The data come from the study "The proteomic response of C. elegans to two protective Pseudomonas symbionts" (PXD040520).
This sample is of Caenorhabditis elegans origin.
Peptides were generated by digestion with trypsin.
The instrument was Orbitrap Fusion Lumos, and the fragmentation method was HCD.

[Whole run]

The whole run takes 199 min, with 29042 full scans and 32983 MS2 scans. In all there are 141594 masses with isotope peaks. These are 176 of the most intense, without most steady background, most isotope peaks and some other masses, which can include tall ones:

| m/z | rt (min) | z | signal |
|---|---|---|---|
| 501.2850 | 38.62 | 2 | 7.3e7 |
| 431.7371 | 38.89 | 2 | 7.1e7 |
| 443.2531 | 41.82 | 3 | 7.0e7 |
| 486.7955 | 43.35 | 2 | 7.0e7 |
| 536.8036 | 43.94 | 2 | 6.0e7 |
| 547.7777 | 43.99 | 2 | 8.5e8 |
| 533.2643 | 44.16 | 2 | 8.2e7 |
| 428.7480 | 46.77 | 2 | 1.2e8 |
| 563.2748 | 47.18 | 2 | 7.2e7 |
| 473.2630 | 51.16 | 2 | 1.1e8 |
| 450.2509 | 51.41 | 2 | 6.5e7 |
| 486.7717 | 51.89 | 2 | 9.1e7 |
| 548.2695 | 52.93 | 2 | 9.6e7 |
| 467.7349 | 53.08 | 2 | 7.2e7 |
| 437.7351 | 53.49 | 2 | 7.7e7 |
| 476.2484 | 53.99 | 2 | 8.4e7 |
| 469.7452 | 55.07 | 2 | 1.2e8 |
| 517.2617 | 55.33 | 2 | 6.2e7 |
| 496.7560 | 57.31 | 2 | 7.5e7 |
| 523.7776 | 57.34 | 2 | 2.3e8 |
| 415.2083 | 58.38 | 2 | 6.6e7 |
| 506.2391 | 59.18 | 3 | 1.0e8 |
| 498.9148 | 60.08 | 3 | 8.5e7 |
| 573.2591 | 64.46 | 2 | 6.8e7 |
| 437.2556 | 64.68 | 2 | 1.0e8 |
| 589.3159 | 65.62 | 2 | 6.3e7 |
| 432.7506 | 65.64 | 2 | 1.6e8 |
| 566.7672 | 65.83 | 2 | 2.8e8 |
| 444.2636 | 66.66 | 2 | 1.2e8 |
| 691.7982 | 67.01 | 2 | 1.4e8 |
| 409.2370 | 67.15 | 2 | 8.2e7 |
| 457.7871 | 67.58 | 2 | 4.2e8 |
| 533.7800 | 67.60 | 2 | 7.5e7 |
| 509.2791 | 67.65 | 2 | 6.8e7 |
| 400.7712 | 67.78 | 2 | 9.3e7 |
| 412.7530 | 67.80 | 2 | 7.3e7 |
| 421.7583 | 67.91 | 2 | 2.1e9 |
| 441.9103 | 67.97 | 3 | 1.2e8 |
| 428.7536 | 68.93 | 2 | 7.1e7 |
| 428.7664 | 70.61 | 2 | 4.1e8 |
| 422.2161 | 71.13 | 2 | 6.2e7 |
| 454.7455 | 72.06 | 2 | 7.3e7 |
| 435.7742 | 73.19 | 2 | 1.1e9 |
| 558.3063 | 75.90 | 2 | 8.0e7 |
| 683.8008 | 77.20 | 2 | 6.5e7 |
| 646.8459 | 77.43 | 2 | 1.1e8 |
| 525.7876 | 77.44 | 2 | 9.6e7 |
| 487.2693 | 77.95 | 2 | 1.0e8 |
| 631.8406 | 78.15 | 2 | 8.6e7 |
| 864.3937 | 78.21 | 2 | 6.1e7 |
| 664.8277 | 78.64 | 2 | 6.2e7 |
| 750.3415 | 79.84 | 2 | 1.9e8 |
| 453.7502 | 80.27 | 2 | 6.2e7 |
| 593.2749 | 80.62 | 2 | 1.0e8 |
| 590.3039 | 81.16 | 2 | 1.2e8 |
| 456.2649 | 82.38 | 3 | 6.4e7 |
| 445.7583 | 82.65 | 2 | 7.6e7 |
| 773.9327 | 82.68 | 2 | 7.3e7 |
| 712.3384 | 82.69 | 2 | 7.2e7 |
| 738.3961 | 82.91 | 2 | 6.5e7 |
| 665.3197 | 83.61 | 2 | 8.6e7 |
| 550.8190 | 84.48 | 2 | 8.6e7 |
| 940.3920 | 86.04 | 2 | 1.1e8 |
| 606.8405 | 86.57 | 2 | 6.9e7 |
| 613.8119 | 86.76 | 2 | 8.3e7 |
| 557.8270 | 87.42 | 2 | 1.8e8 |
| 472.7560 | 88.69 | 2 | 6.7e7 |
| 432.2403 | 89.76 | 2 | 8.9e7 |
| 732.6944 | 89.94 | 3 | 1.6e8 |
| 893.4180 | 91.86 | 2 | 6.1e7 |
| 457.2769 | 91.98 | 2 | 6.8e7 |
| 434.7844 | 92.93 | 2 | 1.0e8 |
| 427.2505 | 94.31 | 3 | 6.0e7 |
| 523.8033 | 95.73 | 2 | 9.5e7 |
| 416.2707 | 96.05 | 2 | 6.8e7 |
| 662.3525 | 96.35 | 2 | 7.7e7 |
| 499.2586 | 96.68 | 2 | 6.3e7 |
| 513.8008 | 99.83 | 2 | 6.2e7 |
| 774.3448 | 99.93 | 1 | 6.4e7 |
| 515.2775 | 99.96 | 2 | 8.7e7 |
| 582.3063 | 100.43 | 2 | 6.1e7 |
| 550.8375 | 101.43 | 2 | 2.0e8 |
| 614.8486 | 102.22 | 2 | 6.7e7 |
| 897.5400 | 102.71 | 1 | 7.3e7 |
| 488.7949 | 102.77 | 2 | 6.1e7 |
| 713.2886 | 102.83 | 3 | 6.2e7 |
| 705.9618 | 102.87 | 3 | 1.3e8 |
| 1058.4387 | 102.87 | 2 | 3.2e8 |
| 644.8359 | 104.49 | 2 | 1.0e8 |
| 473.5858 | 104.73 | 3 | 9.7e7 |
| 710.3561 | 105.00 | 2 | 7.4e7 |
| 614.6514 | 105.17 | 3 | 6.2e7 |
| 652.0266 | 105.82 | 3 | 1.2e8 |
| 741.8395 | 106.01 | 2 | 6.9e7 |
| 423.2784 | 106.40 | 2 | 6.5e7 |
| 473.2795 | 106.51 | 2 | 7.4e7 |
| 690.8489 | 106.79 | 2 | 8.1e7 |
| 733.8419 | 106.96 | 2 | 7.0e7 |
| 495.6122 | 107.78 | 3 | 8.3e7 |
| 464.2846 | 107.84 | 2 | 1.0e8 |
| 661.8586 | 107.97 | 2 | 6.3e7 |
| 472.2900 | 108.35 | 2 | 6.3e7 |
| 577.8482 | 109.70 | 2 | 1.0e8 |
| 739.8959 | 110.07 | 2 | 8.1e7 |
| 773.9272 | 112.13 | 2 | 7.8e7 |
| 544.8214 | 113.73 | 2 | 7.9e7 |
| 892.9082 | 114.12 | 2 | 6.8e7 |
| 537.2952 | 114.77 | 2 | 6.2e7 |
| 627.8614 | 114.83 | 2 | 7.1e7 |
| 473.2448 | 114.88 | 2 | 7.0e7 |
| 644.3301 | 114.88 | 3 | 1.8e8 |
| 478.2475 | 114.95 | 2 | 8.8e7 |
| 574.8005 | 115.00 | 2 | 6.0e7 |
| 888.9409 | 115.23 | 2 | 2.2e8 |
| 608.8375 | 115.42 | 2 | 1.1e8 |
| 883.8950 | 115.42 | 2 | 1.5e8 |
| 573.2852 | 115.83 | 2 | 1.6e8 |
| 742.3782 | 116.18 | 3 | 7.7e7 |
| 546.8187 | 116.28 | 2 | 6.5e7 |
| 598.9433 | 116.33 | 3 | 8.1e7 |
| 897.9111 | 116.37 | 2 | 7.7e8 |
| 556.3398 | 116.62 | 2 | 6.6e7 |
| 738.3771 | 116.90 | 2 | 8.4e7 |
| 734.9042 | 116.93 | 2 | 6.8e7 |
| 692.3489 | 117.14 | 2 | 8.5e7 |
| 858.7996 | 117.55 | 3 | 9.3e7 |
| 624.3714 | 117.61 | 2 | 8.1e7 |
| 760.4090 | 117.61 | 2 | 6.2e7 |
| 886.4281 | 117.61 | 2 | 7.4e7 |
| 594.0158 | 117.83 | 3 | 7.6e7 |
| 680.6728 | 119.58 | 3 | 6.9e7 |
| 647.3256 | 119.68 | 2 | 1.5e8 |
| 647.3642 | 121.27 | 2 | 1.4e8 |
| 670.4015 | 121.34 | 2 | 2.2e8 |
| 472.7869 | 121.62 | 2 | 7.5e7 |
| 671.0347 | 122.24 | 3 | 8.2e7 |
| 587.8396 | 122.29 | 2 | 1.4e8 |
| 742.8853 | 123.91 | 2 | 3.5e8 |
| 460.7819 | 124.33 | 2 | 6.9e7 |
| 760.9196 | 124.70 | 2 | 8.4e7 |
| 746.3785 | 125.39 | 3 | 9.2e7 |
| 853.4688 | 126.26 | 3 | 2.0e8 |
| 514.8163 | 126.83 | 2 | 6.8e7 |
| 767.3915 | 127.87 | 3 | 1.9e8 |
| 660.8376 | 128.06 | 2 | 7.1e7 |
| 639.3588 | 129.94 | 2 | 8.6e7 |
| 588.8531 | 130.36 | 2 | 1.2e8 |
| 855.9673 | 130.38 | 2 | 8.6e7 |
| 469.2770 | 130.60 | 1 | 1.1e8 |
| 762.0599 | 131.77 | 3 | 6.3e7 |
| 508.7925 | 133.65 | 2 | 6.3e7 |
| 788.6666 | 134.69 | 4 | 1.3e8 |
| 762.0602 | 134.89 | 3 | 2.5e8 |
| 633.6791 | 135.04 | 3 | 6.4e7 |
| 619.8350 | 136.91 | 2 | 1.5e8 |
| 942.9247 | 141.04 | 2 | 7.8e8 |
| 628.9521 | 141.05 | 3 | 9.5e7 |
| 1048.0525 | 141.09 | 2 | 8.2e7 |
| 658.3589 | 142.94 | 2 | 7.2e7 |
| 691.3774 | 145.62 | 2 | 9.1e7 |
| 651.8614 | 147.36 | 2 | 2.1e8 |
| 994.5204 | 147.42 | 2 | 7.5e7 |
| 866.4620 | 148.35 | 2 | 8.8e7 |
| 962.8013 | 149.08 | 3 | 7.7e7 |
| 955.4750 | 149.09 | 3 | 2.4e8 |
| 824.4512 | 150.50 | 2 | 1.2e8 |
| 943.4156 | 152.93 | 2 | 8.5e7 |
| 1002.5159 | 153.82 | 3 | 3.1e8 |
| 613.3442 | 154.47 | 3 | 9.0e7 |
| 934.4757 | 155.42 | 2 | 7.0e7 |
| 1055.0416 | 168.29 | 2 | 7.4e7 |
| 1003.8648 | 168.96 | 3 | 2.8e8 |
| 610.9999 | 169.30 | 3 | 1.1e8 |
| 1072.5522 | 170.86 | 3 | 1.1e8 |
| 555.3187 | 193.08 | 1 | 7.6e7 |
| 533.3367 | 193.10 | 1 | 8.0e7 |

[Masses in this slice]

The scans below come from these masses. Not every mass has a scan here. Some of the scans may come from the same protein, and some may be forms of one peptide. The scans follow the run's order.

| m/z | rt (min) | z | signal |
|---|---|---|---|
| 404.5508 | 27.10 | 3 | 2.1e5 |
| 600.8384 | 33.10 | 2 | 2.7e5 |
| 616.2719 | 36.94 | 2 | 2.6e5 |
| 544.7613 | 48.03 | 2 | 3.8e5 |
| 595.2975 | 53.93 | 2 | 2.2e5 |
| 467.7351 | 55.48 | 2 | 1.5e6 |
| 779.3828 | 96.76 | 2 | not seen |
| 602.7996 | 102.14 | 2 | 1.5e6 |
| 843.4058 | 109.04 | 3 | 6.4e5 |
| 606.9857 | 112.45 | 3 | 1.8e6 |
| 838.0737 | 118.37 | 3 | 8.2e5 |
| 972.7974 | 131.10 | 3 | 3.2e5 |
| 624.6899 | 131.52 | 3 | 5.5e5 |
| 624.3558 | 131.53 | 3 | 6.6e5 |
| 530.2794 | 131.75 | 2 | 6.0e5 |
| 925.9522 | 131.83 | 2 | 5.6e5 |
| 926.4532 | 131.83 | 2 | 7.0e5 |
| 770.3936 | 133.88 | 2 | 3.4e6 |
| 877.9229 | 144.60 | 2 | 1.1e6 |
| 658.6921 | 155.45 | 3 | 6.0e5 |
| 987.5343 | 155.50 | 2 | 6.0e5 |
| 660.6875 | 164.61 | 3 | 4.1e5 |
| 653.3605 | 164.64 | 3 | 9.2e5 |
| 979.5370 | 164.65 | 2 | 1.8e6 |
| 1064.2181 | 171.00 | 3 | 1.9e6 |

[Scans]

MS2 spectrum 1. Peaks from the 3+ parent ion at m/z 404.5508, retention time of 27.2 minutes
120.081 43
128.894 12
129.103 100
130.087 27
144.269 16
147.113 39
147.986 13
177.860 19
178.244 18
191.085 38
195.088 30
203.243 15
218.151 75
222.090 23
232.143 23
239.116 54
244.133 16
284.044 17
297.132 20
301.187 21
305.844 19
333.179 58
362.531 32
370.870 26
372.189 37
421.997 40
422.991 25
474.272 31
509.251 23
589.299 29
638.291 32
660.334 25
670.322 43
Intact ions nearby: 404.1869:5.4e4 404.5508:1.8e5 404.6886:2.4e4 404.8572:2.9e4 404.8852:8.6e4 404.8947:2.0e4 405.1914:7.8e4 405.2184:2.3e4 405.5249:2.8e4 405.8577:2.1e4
Best hit: unidentified

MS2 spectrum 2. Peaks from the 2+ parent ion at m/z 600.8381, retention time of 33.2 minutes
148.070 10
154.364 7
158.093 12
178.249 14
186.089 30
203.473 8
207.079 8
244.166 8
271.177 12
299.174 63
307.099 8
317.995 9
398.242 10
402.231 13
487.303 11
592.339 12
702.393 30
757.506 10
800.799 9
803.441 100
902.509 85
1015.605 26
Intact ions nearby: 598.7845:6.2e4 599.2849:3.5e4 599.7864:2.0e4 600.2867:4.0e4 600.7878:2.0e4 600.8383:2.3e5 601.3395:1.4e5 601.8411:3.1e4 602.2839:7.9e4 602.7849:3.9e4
Best hit: NALVTSQSRPK [almost certain, 99%]
Assignments: 244.166 = y2, 487.303 = y4, 702.393 = y6, 803.441 = y7, 902.509 = y8, 1015.605 = y9, 186.089 = b2, 299.174 = b3, 398.242 = b4, 158.093 = a2, 271.177 = a3

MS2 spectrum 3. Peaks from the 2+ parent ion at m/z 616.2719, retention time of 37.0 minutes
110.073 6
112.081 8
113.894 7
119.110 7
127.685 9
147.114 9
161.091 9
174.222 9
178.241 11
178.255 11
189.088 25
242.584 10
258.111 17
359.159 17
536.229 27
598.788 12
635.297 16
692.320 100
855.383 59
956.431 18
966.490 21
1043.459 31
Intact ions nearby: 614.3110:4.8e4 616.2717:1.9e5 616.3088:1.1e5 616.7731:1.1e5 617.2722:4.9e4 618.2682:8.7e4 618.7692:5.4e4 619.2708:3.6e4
Best hit: STSTYGVC[+57.0215]SNR [almost certain, 99%]
Assignments: 536.229 = y4, 635.297 = y5, 692.320 = y6, 855.383 = y7, 956.431 = y8, 1043.459 = y9, 189.088 = b2, 258.111 = b3-H2O, 359.159 = b4-H2O, 161.091 = a2

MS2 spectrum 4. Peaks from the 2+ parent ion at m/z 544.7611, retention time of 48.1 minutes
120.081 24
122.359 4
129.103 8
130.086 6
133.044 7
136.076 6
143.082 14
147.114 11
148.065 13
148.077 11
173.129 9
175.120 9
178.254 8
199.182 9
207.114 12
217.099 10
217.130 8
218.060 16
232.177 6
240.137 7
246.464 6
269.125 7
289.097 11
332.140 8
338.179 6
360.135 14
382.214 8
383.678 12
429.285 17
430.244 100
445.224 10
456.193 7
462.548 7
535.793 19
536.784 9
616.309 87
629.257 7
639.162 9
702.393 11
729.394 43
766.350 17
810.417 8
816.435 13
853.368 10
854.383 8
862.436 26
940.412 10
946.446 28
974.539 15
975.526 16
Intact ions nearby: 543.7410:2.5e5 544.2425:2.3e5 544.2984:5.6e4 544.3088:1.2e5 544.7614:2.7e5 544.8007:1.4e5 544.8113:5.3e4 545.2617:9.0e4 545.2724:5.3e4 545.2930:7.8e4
Best hit: AAGC[+57.0215]IADPTGR [almost certain, 99%]
Assignments: 175.120 = y1, 430.244 = y4, 616.309 = y6, 729.394 = y7, 946.446 = y9, 143.082 = b2, 360.135 = b4, 332.140 = a4, 289.097 = AGC[+57.0215] internal, 133.044 = C(cam) immonium

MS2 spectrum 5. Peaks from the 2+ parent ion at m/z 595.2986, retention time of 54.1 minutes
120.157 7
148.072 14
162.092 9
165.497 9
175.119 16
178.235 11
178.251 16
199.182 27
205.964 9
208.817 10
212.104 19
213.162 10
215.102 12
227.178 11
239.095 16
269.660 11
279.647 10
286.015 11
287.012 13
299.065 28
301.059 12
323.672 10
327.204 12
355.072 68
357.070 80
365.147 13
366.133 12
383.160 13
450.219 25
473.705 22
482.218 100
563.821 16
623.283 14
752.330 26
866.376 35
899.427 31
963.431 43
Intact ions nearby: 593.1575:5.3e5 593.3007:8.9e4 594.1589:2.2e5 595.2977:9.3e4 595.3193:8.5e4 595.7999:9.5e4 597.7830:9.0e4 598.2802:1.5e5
Best hit: LLPNETEM[+15.9949]AR [almost certain, 99%]
Assignments: 175.119 = y1, 623.283 = y5, 752.330 = y6, 866.376 = y7, 963.431 = y8, 482.218 = y8++, 227.178 = b2, 899.427 = y8-CH4SO, 450.219 = y8-CH4SO++, 473.705 = y8-NH3++, 199.182 = a2

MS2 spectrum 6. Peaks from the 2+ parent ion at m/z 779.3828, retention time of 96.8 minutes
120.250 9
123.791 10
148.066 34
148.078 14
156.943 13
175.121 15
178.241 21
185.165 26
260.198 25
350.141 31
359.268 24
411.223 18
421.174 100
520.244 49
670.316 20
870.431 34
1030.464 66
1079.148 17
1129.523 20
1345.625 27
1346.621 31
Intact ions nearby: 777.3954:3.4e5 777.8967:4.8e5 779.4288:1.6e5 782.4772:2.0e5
Best hit: LVDTVC[+57.0215]SLSSSAYR [highly likely, 90%]
Assignments: 175.121 = y1, 670.316 = y6, 870.431 = y8, 1030.464 = y9, 1129.523 = y10, 1345.625 = y12, 411.223 = b4-H2O, 185.165 = a2, 1346.621 = y12 isotope

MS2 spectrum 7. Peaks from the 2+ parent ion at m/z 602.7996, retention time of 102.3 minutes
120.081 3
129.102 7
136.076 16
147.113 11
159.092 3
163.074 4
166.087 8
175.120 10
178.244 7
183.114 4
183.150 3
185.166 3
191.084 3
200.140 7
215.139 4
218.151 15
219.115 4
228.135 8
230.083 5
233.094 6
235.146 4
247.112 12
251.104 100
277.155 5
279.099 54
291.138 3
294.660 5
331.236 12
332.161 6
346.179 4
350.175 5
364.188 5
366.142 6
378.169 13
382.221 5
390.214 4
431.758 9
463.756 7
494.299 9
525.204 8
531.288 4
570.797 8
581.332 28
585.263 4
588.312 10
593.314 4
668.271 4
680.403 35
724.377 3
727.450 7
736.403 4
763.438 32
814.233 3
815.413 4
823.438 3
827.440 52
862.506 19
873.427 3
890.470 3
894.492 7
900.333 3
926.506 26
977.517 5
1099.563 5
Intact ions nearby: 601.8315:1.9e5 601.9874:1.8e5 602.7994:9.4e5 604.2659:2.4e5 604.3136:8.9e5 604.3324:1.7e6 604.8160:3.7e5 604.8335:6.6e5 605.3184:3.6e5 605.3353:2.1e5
Best hit: DYVM[+15.9949]VSYLAK [almost certain, 99%]
Assignments: 147.113 = y1, 218.151 = y2, 331.236 = y3, 494.299 = y4, 581.332 = y5, 680.403 = y6, 827.440 = y7, 926.506 = y8, 463.756 = y8++, 279.099 = b2, 378.169 = b3, 525.204 = b4, 129.102 = y1-H2O, 200.140 = y2-H2O, 763.438 = y7-CH4SO, 862.506 = y8-CH4SO, 431.758 = y8-CH4SO++, 251.104 = a2, 350.175 = a3, 219.115 = VM[+15.9949]-CO internal, 247.112 = VM[+15.9949] internal, 277.155 = YL internal, 346.179 = VM[+15.9949]V internal, 364.188 = SYL internal, 136.076 = Y immonium

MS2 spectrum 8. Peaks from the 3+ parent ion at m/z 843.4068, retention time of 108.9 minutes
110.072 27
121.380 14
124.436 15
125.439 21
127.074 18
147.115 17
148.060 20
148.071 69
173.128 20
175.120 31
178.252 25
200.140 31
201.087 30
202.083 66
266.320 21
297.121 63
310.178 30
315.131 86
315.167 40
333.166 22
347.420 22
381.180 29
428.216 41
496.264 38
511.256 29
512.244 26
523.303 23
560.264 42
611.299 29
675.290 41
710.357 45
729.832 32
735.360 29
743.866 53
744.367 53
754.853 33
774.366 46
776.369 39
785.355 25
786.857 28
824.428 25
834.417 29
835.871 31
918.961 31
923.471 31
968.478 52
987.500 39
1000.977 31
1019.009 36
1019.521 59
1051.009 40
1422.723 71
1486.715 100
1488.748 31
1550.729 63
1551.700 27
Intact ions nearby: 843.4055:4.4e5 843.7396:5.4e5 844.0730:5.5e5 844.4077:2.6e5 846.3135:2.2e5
Best hit: [+42.0106]-ASNLTVNVHPGVYM[+15.9949]NVVDTHM[+15.9949]R [highly likely, 90%]
Assignments: 175.120 = y1, 560.264 = y4, 675.290 = y5, 774.366 = y6, 1550.729 = y13, 1051.009 = y18++, 201.087 = b2, 315.131 = b3, 428.216 = b4, 496.264 = y4-CH4SO, 710.357 = y6-CH4SO, 923.471 = y8-CH4SO, 1486.715 = y13-CH4SO, 835.871 = y14-NH3++, 1019.009 = y18-CH4SO++, 297.121 = b3-H2O, 511.256 = b5-H2O, 512.244 = b5-NH3, 611.299 = b6-NH3, 824.428 = b8-NH3, 918.961 = b17-NH3++, 315.167 = SNL internal, 110.072 = H immonium

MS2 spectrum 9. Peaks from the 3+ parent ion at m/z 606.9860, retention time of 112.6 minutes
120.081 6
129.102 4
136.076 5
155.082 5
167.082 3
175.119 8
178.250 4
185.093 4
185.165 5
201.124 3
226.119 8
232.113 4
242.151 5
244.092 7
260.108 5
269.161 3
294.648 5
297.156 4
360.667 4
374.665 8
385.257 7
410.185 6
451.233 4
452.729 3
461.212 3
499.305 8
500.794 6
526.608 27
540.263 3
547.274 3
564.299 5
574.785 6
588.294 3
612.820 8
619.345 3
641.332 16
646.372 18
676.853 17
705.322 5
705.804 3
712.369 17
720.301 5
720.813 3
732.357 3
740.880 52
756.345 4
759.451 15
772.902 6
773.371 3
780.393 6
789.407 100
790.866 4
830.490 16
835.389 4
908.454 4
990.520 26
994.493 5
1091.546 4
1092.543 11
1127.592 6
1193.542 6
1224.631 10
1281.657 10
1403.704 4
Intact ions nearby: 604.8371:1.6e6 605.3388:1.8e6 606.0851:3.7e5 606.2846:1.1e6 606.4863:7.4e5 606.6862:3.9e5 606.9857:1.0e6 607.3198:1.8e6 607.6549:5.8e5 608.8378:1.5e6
Best hit: AGIPGAAGPHC[+57.0215]AIFNPLR [almost certain, 99%]
Assignments: 175.119 = y1, 385.257 = y3, 499.305 = y4, 646.372 = y5, 759.451 = y6, 830.490 = y7, 990.520 = y8, 1127.592 = y9, 564.299 = y9++, 1224.631 = y10, 612.820 = y10++, 1281.657 = y11, 641.332 = y11++, 676.853 = y12++, 712.369 = y13++, 740.880 = y14++, 789.407 = y15++, 526.608 = y15+++, 242.151 = b3, 732.357 = y14-NH3++, 155.082 = PG internal, 226.119 = PGA internal, 297.156 = PGAA internal, 451.233 = PGAAGP internal, 120.081 = F immonium

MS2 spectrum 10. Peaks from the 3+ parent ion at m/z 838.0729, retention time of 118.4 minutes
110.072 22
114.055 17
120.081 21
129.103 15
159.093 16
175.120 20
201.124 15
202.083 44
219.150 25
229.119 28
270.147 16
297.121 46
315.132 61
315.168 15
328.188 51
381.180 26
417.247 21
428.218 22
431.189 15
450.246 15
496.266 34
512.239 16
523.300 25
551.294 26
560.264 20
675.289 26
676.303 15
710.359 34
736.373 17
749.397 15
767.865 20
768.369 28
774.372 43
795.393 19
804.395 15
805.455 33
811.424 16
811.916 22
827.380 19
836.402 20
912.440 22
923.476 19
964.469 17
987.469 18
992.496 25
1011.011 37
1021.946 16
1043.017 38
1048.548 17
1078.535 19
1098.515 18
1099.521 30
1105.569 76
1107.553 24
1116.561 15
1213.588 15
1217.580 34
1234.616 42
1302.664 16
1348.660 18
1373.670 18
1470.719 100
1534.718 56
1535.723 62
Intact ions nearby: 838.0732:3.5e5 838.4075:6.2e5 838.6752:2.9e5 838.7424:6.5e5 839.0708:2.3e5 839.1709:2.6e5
Compared with scan 8, this peptide measures about 16.00 Da lighter. Recurring here: that scan's b3, b4, y1, y4, y5 and y6. Shifted by that mass, divided by the ion's charge: that scan's y13 to 1534.718, y18++ to 1043.017.
Best hit: [+42.0106]-ASNLTVNVHPGVYMNVVDTHM[+15.9949]R [almost certain, 98%]
Assignments: 175.120 = y1, 560.264 = y4, 675.289 = y5, 774.372 = y6, 987.469 = y8, 1534.718 = y13, 767.865 = y13++, 836.402 = y14++, 992.496 = y17++, 1043.017 = y18++, 114.055 = b1, 315.132 = b3, 428.218 = b4, 496.266 = y4-CH4SO, 710.359 = y6-CH4SO, 923.476 = y8-CH4SO, 1217.580 = y10-CH4SO, 1373.670 = y12-CH4SO, 1470.719 = y13-CH4SO, 804.395 = y14-CH4SO++, 827.380 = y14-H2O++, 1011.011 = y18-CH4SO++, 297.121 = b3-H2O, 512.239 = b5-NH3, 315.168 = SNL internal, 450.246 = VNVH internal, 110.072 = H immonium, 768.369 = y13++ isotope, 1535.723 = y13 isotope

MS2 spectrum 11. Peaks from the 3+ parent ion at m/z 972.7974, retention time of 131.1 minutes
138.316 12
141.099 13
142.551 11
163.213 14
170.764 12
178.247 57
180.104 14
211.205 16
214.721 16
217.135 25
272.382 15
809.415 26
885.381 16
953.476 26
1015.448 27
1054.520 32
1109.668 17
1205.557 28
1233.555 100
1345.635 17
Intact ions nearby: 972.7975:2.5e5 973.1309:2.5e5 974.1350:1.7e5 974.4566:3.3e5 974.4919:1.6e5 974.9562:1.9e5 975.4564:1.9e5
Best hit: RVNC[+57.0215]PLC[+57.0215]DFAPFSQAVTGSGNQYSIK [about even, 60%]
Assignments: 809.415 = y7, 953.476 = y9, 1054.520 = y10, 1015.448 = b8, 1233.555 = b10, 1205.557 = a10

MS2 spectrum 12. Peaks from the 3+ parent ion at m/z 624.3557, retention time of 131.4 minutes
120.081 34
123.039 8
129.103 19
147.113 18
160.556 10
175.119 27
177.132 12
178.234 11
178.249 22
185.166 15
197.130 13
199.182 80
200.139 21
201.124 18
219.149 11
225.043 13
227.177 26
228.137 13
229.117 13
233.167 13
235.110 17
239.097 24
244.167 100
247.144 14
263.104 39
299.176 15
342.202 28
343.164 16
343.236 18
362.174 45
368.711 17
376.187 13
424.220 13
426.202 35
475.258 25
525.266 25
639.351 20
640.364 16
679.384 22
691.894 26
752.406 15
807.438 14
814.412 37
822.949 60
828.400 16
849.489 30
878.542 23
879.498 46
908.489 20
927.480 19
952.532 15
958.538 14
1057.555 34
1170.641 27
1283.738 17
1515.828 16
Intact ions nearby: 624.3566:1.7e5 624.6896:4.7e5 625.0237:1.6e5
Best hit: ILDFVIIDKNEVEVPK [almost certain, 99%]
Assignments: 147.113 = y1, 244.167 = y2, 343.236 = y3, 1057.555 = y9, 1170.641 = y10, 1283.738 = y11, 691.894 = y12++, 822.949 = y14++, 879.498 = y15++, 227.177 = b2, 342.202 = b3, 129.103 = y1-H2O, 199.182 = a2, 343.164 = NEV internal, 362.174 = DFV internal, 376.187 = LDF internal, 475.258 = LDFV internal, 120.081 = F immonium

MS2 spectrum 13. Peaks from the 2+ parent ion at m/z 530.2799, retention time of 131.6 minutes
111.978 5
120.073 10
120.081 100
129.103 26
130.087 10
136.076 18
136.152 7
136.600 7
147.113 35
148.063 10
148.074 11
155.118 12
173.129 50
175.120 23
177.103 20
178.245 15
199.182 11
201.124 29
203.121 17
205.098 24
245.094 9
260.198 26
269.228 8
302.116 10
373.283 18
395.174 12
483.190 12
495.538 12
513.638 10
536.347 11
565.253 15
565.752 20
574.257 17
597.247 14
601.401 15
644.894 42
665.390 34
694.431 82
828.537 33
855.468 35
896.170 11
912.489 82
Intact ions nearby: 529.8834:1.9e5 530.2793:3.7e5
Best hit: FGW[+3.9949]EYLLK [highly likely, 90%]
Assignments: 147.113 = y1, 260.198 = y2, 373.283 = y3, 536.347 = y4, 665.390 = y5, 855.468 = y6, 912.489 = y7, 205.098 = b2, 395.174 = b3, 129.103 = y1-H2O, 130.087 = y1-NH3, 177.103 = a2, 483.190 = W[+3.9949]EY internal, 120.081 = F immonium, 136.076 = Y immonium

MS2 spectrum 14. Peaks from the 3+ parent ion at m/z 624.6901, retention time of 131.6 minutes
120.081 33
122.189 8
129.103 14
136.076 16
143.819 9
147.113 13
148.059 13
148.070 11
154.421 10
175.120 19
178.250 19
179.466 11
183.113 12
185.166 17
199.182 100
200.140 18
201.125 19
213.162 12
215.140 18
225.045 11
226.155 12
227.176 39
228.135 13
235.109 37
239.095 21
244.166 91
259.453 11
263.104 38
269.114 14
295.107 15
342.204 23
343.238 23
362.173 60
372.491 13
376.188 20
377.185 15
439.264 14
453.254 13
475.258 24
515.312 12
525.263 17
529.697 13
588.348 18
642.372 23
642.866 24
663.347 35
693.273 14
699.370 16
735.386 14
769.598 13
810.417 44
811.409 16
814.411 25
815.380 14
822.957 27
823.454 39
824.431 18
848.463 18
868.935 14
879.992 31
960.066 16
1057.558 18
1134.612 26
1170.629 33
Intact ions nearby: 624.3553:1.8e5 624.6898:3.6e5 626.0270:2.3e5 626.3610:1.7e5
Best hit: ILDFVIIDKNEVEVPK as its M+1 isotope [almost certain, 99%]
Assignments: 147.113 = y1, 244.166 = y2, 343.238 = y3, 1057.558 = y9, 1170.629 = y10, 642.372 = y11++, 822.957 = y14++, 227.176 = b2, 342.204 = b3, 588.348 = b5, 129.103 = y1-H2O, 226.155 = y2-H2O, 199.182 = a2, 362.173 = DFV internal, 376.188 = LDF internal, 475.258 = LDFV internal, 120.081 = F immonium, 823.454 = y14++ isotope

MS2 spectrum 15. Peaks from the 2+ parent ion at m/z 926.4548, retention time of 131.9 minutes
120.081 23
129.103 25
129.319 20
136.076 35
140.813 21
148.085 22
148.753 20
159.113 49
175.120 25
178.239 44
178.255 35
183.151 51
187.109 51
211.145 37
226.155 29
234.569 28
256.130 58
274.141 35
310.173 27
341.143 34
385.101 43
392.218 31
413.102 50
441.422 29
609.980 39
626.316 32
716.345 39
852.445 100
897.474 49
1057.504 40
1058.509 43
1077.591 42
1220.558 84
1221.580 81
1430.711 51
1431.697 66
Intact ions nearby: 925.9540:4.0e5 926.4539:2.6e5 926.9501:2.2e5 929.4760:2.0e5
Best hit: SVSFPIYC[+57.0215]ASLAYASSK as its M+1 isotope [almost certain, 99%]
Assignments: 392.218 = y4, 626.316 = y6, 897.474 = y9, 1057.504 = y10, 1220.558 = y11, 1430.711 = y13, 187.109 = b2, 274.141 = b3, 129.103 = y1-H2O, 256.130 = b3-H2O, 159.113 = a2, 120.081 = F immonium, 136.076 = Y immonium, 1058.509 = y10 isotope

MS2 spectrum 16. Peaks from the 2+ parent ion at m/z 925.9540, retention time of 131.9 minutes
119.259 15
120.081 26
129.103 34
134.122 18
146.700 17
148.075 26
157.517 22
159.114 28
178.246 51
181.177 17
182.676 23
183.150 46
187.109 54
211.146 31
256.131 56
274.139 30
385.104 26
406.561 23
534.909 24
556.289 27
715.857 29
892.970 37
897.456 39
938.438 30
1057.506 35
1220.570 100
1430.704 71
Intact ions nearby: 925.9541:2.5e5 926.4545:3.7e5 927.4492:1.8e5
Best hit: SVSFPIYC[+57.0215]ASLAYASSK [highly likely, 90%]
Assignments: 1057.506 = y10, 1220.570 = y11, 1430.704 = y13, 715.857 = y13++, 187.109 = b2, 274.139 = b3, 129.103 = y1-H2O, 256.131 = b3-H2O, 159.114 = a2, 183.150 = PI-CO internal, 211.146 = PI internal, 120.081 = F immonium

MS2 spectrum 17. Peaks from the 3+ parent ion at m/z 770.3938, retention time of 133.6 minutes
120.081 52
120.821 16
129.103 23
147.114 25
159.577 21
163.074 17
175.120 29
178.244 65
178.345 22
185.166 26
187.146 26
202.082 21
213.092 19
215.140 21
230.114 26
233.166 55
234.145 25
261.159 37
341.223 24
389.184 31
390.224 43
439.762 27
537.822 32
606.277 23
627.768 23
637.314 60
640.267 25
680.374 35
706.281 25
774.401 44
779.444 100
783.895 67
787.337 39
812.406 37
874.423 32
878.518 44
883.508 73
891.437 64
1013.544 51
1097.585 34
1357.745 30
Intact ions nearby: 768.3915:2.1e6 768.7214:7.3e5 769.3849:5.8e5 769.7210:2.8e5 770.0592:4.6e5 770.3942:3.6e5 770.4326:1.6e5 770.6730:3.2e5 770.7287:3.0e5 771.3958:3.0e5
Best hit: RESPPIVVLTIDTTFSGDM[+15.9949]SK [highly likely, 90%]
Assignments: 147.114 = y1, 234.145 = y2, 640.267 = y6, 787.337 = y7, 680.374 = b6, 779.444 = b7, 390.224 = b7++, 878.518 = b8, 439.762 = b8++, 129.103 = y1-H2O, 537.822 = b10-H2O++, 120.081 = F immonium

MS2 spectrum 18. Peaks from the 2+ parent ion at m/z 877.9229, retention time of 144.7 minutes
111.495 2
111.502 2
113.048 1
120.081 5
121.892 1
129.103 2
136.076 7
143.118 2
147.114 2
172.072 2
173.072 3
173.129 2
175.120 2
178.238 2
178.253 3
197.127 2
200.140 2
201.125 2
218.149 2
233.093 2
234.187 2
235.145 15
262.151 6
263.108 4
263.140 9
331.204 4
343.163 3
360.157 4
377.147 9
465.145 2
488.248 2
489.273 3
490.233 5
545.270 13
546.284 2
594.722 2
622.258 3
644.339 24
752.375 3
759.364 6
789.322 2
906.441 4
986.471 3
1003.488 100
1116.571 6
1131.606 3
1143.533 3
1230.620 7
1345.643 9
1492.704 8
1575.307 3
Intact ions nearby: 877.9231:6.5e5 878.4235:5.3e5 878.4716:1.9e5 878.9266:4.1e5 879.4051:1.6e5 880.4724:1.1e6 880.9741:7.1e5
Best hit: YVFDNLPFDVGPESR [almost certain, 99%]
Assignments: 175.120 = y1, 262.151 = y2, 488.248 = y4, 545.270 = y5, 644.339 = y6, 759.364 = y7, 906.441 = y8, 1003.488 = y9, 1116.571 = y10, 1230.620 = y11, 1345.643 = y12, 1492.704 = y13, 263.140 = b2, 986.471 = y9-NH3, 622.258 = b5-NH3, 235.145 = a2, 343.163 = DNL internal, 360.157 = PFD internal, 377.147 = FDN internal, 490.233 = FDNL internal, 120.081 = F immonium, 136.076 = Y immonium

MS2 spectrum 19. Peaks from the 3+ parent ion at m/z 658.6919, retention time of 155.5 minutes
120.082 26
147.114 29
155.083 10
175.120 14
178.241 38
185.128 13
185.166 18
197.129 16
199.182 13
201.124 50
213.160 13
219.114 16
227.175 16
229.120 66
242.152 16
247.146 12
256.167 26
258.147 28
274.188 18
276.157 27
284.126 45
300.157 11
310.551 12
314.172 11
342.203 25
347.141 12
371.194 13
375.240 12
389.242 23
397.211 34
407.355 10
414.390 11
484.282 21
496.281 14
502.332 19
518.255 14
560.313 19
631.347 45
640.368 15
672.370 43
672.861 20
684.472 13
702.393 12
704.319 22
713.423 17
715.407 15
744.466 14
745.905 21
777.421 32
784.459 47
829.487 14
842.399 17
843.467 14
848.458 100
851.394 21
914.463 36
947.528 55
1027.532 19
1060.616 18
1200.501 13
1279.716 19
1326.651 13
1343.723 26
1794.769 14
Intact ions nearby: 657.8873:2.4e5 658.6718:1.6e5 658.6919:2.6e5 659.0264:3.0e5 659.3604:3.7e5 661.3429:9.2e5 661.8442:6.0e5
Best hit: VELAAFPGELVAM[+15.9949]QLIEK [almost certain, 99%]
Assignments: 147.114 = y1, 276.157 = y2, 389.242 = y3, 502.332 = y4, 777.421 = y6, 848.458 = y7, 947.528 = y8, 1060.616 = y9, 1343.723 = y12, 672.370 = y12++, 745.905 = y13++, 229.120 = b2, 342.203 = b3, 484.282 = b5, 631.347 = b6, 914.463 = b9, 258.147 = y2-H2O, 713.423 = y6-CH4SO, 784.459 = y7-CH4SO, 640.368 = y12-CH4SO++, 201.124 = a2, 155.083 = PG internal, 185.128 = LA internal, 185.166 = LV-CO internal, 199.182 = LI-CO internal, 213.160 = LV internal, 219.114 = AF internal, 227.175 = LI internal, 242.152 = QL internal, 256.167 = LAA internal, 284.126 = PGE internal, 300.157 = GEL internal, 314.172 = ELA internal, 347.141 = AM[+15.9949]Q internal, 397.211 = PGEL internal, 496.281 = PGELV internal, 120.082 = F immonium

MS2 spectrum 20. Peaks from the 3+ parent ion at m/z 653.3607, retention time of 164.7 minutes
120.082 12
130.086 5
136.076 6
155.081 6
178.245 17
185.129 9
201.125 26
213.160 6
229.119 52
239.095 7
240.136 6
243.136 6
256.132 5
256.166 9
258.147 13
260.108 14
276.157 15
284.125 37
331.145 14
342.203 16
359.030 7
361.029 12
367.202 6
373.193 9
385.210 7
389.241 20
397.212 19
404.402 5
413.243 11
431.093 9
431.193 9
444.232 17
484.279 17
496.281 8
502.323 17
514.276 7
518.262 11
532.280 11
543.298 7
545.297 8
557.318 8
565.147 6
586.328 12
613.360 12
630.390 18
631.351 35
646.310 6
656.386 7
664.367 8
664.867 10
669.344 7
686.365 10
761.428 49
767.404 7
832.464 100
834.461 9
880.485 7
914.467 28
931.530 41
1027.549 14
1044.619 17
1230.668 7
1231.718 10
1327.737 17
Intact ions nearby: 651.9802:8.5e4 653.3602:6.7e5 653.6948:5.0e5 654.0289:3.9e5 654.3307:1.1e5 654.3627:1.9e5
Compared with scan 19, the neutral mass is about 15.99 Da lighter. The peaks in common include scan 19's b2, b3, b5, b6, b9, y2, y3 and y4. Moved by the same mass: scan 19's y6 to 761.428, y7 to 832.464, y8 to 931.530, y9 to 1044.619, y12 to 1327.737.
Best hit: VELAAFPGELVAMQLIEK [almost certain, 99%]
Assignments: 276.157 = y2, 389.241 = y3, 502.323 = y4, 630.390 = y5, 761.428 = y6, 832.464 = y7, 931.530 = y8, 1044.619 = y9, 1230.668 = y11, 1327.737 = y12, 664.367 = y12++, 229.119 = b2, 342.203 = b3, 413.243 = b4, 484.279 = b5, 631.351 = b6, 914.467 = b9, 1027.549 = b10, 130.086 = y1-NH3, 258.147 = y2-H2O, 613.360 = y5-NH3, 767.404 = b8-H2O, 201.125 = a2, 155.081 = PG internal, 185.129 = LA internal, 213.160 = LV internal, 243.136 = EL internal, 256.166 = LAA internal, 260.108 = MQ internal, 284.125 = PGE internal, 331.145 = AMQ internal, 373.193 = MQL internal, 385.210 = ELAA internal, 397.212 = PGEL internal, 431.193 = FPGE internal, 444.232 = AMQL internal, 496.281 = PGELV internal, 120.082 = F immonium, 664.867 = y12++ isotope

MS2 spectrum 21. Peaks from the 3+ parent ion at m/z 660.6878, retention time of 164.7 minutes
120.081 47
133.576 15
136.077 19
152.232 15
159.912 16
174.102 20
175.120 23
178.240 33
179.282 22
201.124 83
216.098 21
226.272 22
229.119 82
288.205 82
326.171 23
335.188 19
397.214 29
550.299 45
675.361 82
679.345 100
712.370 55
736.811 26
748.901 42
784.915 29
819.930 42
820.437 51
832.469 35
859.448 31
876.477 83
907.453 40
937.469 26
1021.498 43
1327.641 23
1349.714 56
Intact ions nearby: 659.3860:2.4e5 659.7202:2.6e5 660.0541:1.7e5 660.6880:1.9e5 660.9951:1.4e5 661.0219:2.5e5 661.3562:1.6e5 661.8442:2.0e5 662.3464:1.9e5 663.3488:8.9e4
Best hit: VELAAFPGELVAMQLIEK + a sodium ion in place of a proton (+21.982 Da) (site open) [about even, 40%]
Assignments: 832.469 = y7, 1349.714 = y12, 675.361 = y12++, 748.901 = y13++, 819.930 = y15++, 876.477 = y16++, 229.119 = b2, 201.124 = a2, 120.081 = F immonium, 820.437 = y15++ isotope

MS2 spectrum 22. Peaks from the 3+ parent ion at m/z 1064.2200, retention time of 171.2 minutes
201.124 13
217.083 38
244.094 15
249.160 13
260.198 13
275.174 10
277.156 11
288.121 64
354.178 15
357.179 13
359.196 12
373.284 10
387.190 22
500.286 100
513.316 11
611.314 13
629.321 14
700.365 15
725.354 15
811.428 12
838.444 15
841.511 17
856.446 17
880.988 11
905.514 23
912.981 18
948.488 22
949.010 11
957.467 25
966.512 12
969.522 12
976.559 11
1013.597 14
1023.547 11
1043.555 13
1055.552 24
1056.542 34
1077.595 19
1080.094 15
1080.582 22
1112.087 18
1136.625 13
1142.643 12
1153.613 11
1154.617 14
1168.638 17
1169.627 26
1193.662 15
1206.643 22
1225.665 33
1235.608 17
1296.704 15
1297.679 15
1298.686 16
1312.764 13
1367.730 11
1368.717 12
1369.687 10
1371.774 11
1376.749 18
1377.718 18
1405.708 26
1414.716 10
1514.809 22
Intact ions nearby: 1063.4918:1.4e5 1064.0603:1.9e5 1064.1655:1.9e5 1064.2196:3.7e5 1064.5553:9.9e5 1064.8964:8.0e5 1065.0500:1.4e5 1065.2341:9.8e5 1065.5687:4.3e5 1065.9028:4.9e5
Best hit: YLTSTSLAELLSSIAANSAQIVEQAEPQQK [highly likely, 90%]
Assignments: 275.174 = y2, 500.286 = y4, 629.321 = y5, 700.365 = y6, 957.467 = y8, 1056.542 = y9, 1169.627 = y10, 1297.679 = y11, 1368.717 = y12, 856.446 = y16++, 912.981 = y17++, 277.156 = b2, 611.314 = y5-H2O, 249.160 = a2, 354.178 = PQQ internal, 357.179 = VEQ internal, 359.196 = SSIA internal, 1298.686 = y11 isotope

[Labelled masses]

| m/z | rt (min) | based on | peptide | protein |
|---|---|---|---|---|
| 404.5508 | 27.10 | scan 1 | unlabelled | - |
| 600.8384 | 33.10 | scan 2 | NALVTSQSRPK | ddb-1 |
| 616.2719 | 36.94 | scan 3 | STSTYGVC[+57.0215]SNR | ddb-1 |
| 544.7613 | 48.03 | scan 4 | AAGC[+57.0215]IADPTGR | ddb-1 |
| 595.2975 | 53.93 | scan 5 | LLPNETEM[+15.9949]AR | rod-1 |
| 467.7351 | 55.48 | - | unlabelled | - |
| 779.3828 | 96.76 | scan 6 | LVDTVC[+57.0215]SLSSSAYR | ddb-1 |
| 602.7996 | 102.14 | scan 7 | DYVM[+15.9949]VSYLAK | eif-3.F |
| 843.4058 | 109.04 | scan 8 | [+42.0106]-ASNLTVNVHPGVYM[+15.9949]NVVDTHM[+15.9949]R | eif-3.F |
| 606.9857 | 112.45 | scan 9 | AGIPGAAGPHC[+57.0215]AIFNPLR | eif-3.F |
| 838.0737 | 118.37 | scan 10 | [+42.0106]-ASNLTVNVHPGVYMNVVDTHM[+15.9949]R | eif-3.F |
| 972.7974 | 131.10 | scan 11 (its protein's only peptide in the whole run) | RVNC[+57.0215]PLC[+57.0215]DFAPFSQAVTGSGNQYSIK (uncertain) | C6 domain-containing protein (A5A8P5), if the peptide is right (rests on one peptide) |
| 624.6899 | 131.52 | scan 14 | ILDFVIIDKNEVEVPK as its M+1 isotope | rod-1 |
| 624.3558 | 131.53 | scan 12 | ILDFVIIDKNEVEVPK | rod-1 |
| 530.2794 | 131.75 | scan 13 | FGW[+3.9949]EYLLK | mev-1 |
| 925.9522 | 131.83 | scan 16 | SVSFPIYC[+57.0215]ASLAYASSK | kola-2 |
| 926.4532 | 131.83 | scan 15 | SVSFPIYC[+57.0215]ASLAYASSK as its M+1 isotope | kola-2 |
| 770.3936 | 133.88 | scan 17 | RESPPIVVLTIDTTFSGDM[+15.9949]SK | eif-3.F |
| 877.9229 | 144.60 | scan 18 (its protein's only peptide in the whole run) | YVFDNLPFDVGPESR | Acyltransferase 3 domain-containing protein (Q23660) (rests on one peptide) |
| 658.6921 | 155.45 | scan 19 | VELAAFPGELVAM[+15.9949]QLIEK | eif-3.F |
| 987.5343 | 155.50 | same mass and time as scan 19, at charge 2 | VELAAFPGELVAM[+15.9949]QLIEK | eif-3.F |
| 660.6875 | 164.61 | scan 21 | VELAAFPGELVAMQLIEK + a sodium ion in place of a proton (+21.982 Da) (site open) (only a guess) | eif-3.F, if the peptide is right |
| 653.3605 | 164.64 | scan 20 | VELAAFPGELVAMQLIEK | eif-3.F |
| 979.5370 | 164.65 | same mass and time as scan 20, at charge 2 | VELAAFPGELVAMQLIEK | eif-3.F |
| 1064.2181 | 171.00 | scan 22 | YLTSTSLAELLSSIAANSAQIVEQAEPQQK | gbf-1 |

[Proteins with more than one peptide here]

- Scans 2, 3, 4 and 6: 4 peptides of DNA damage-binding protein 1 (ddb-1, Q21554). These scans cover residues 100-110, 677-690, 731-741 and 754-764 of its 1134 residues.
- Scans 5, 12 and 14: 2 peptides of Kinetochore-associated protein rod-1 (rod-1, Q20849). These scans cover residues 283-298 and 1108-1117 of its 2049 residues.
- Scans 7, 8, 9, 10, 17, 19 and 20: 5 peptides of Eukaryotic translation initiation factor 3 subunit F (eif-3.F, Q18967). These scans cover residues 2-23, 122-142, 154-189 and 270-279 of its 294 residues. Scan 21 may belong here too.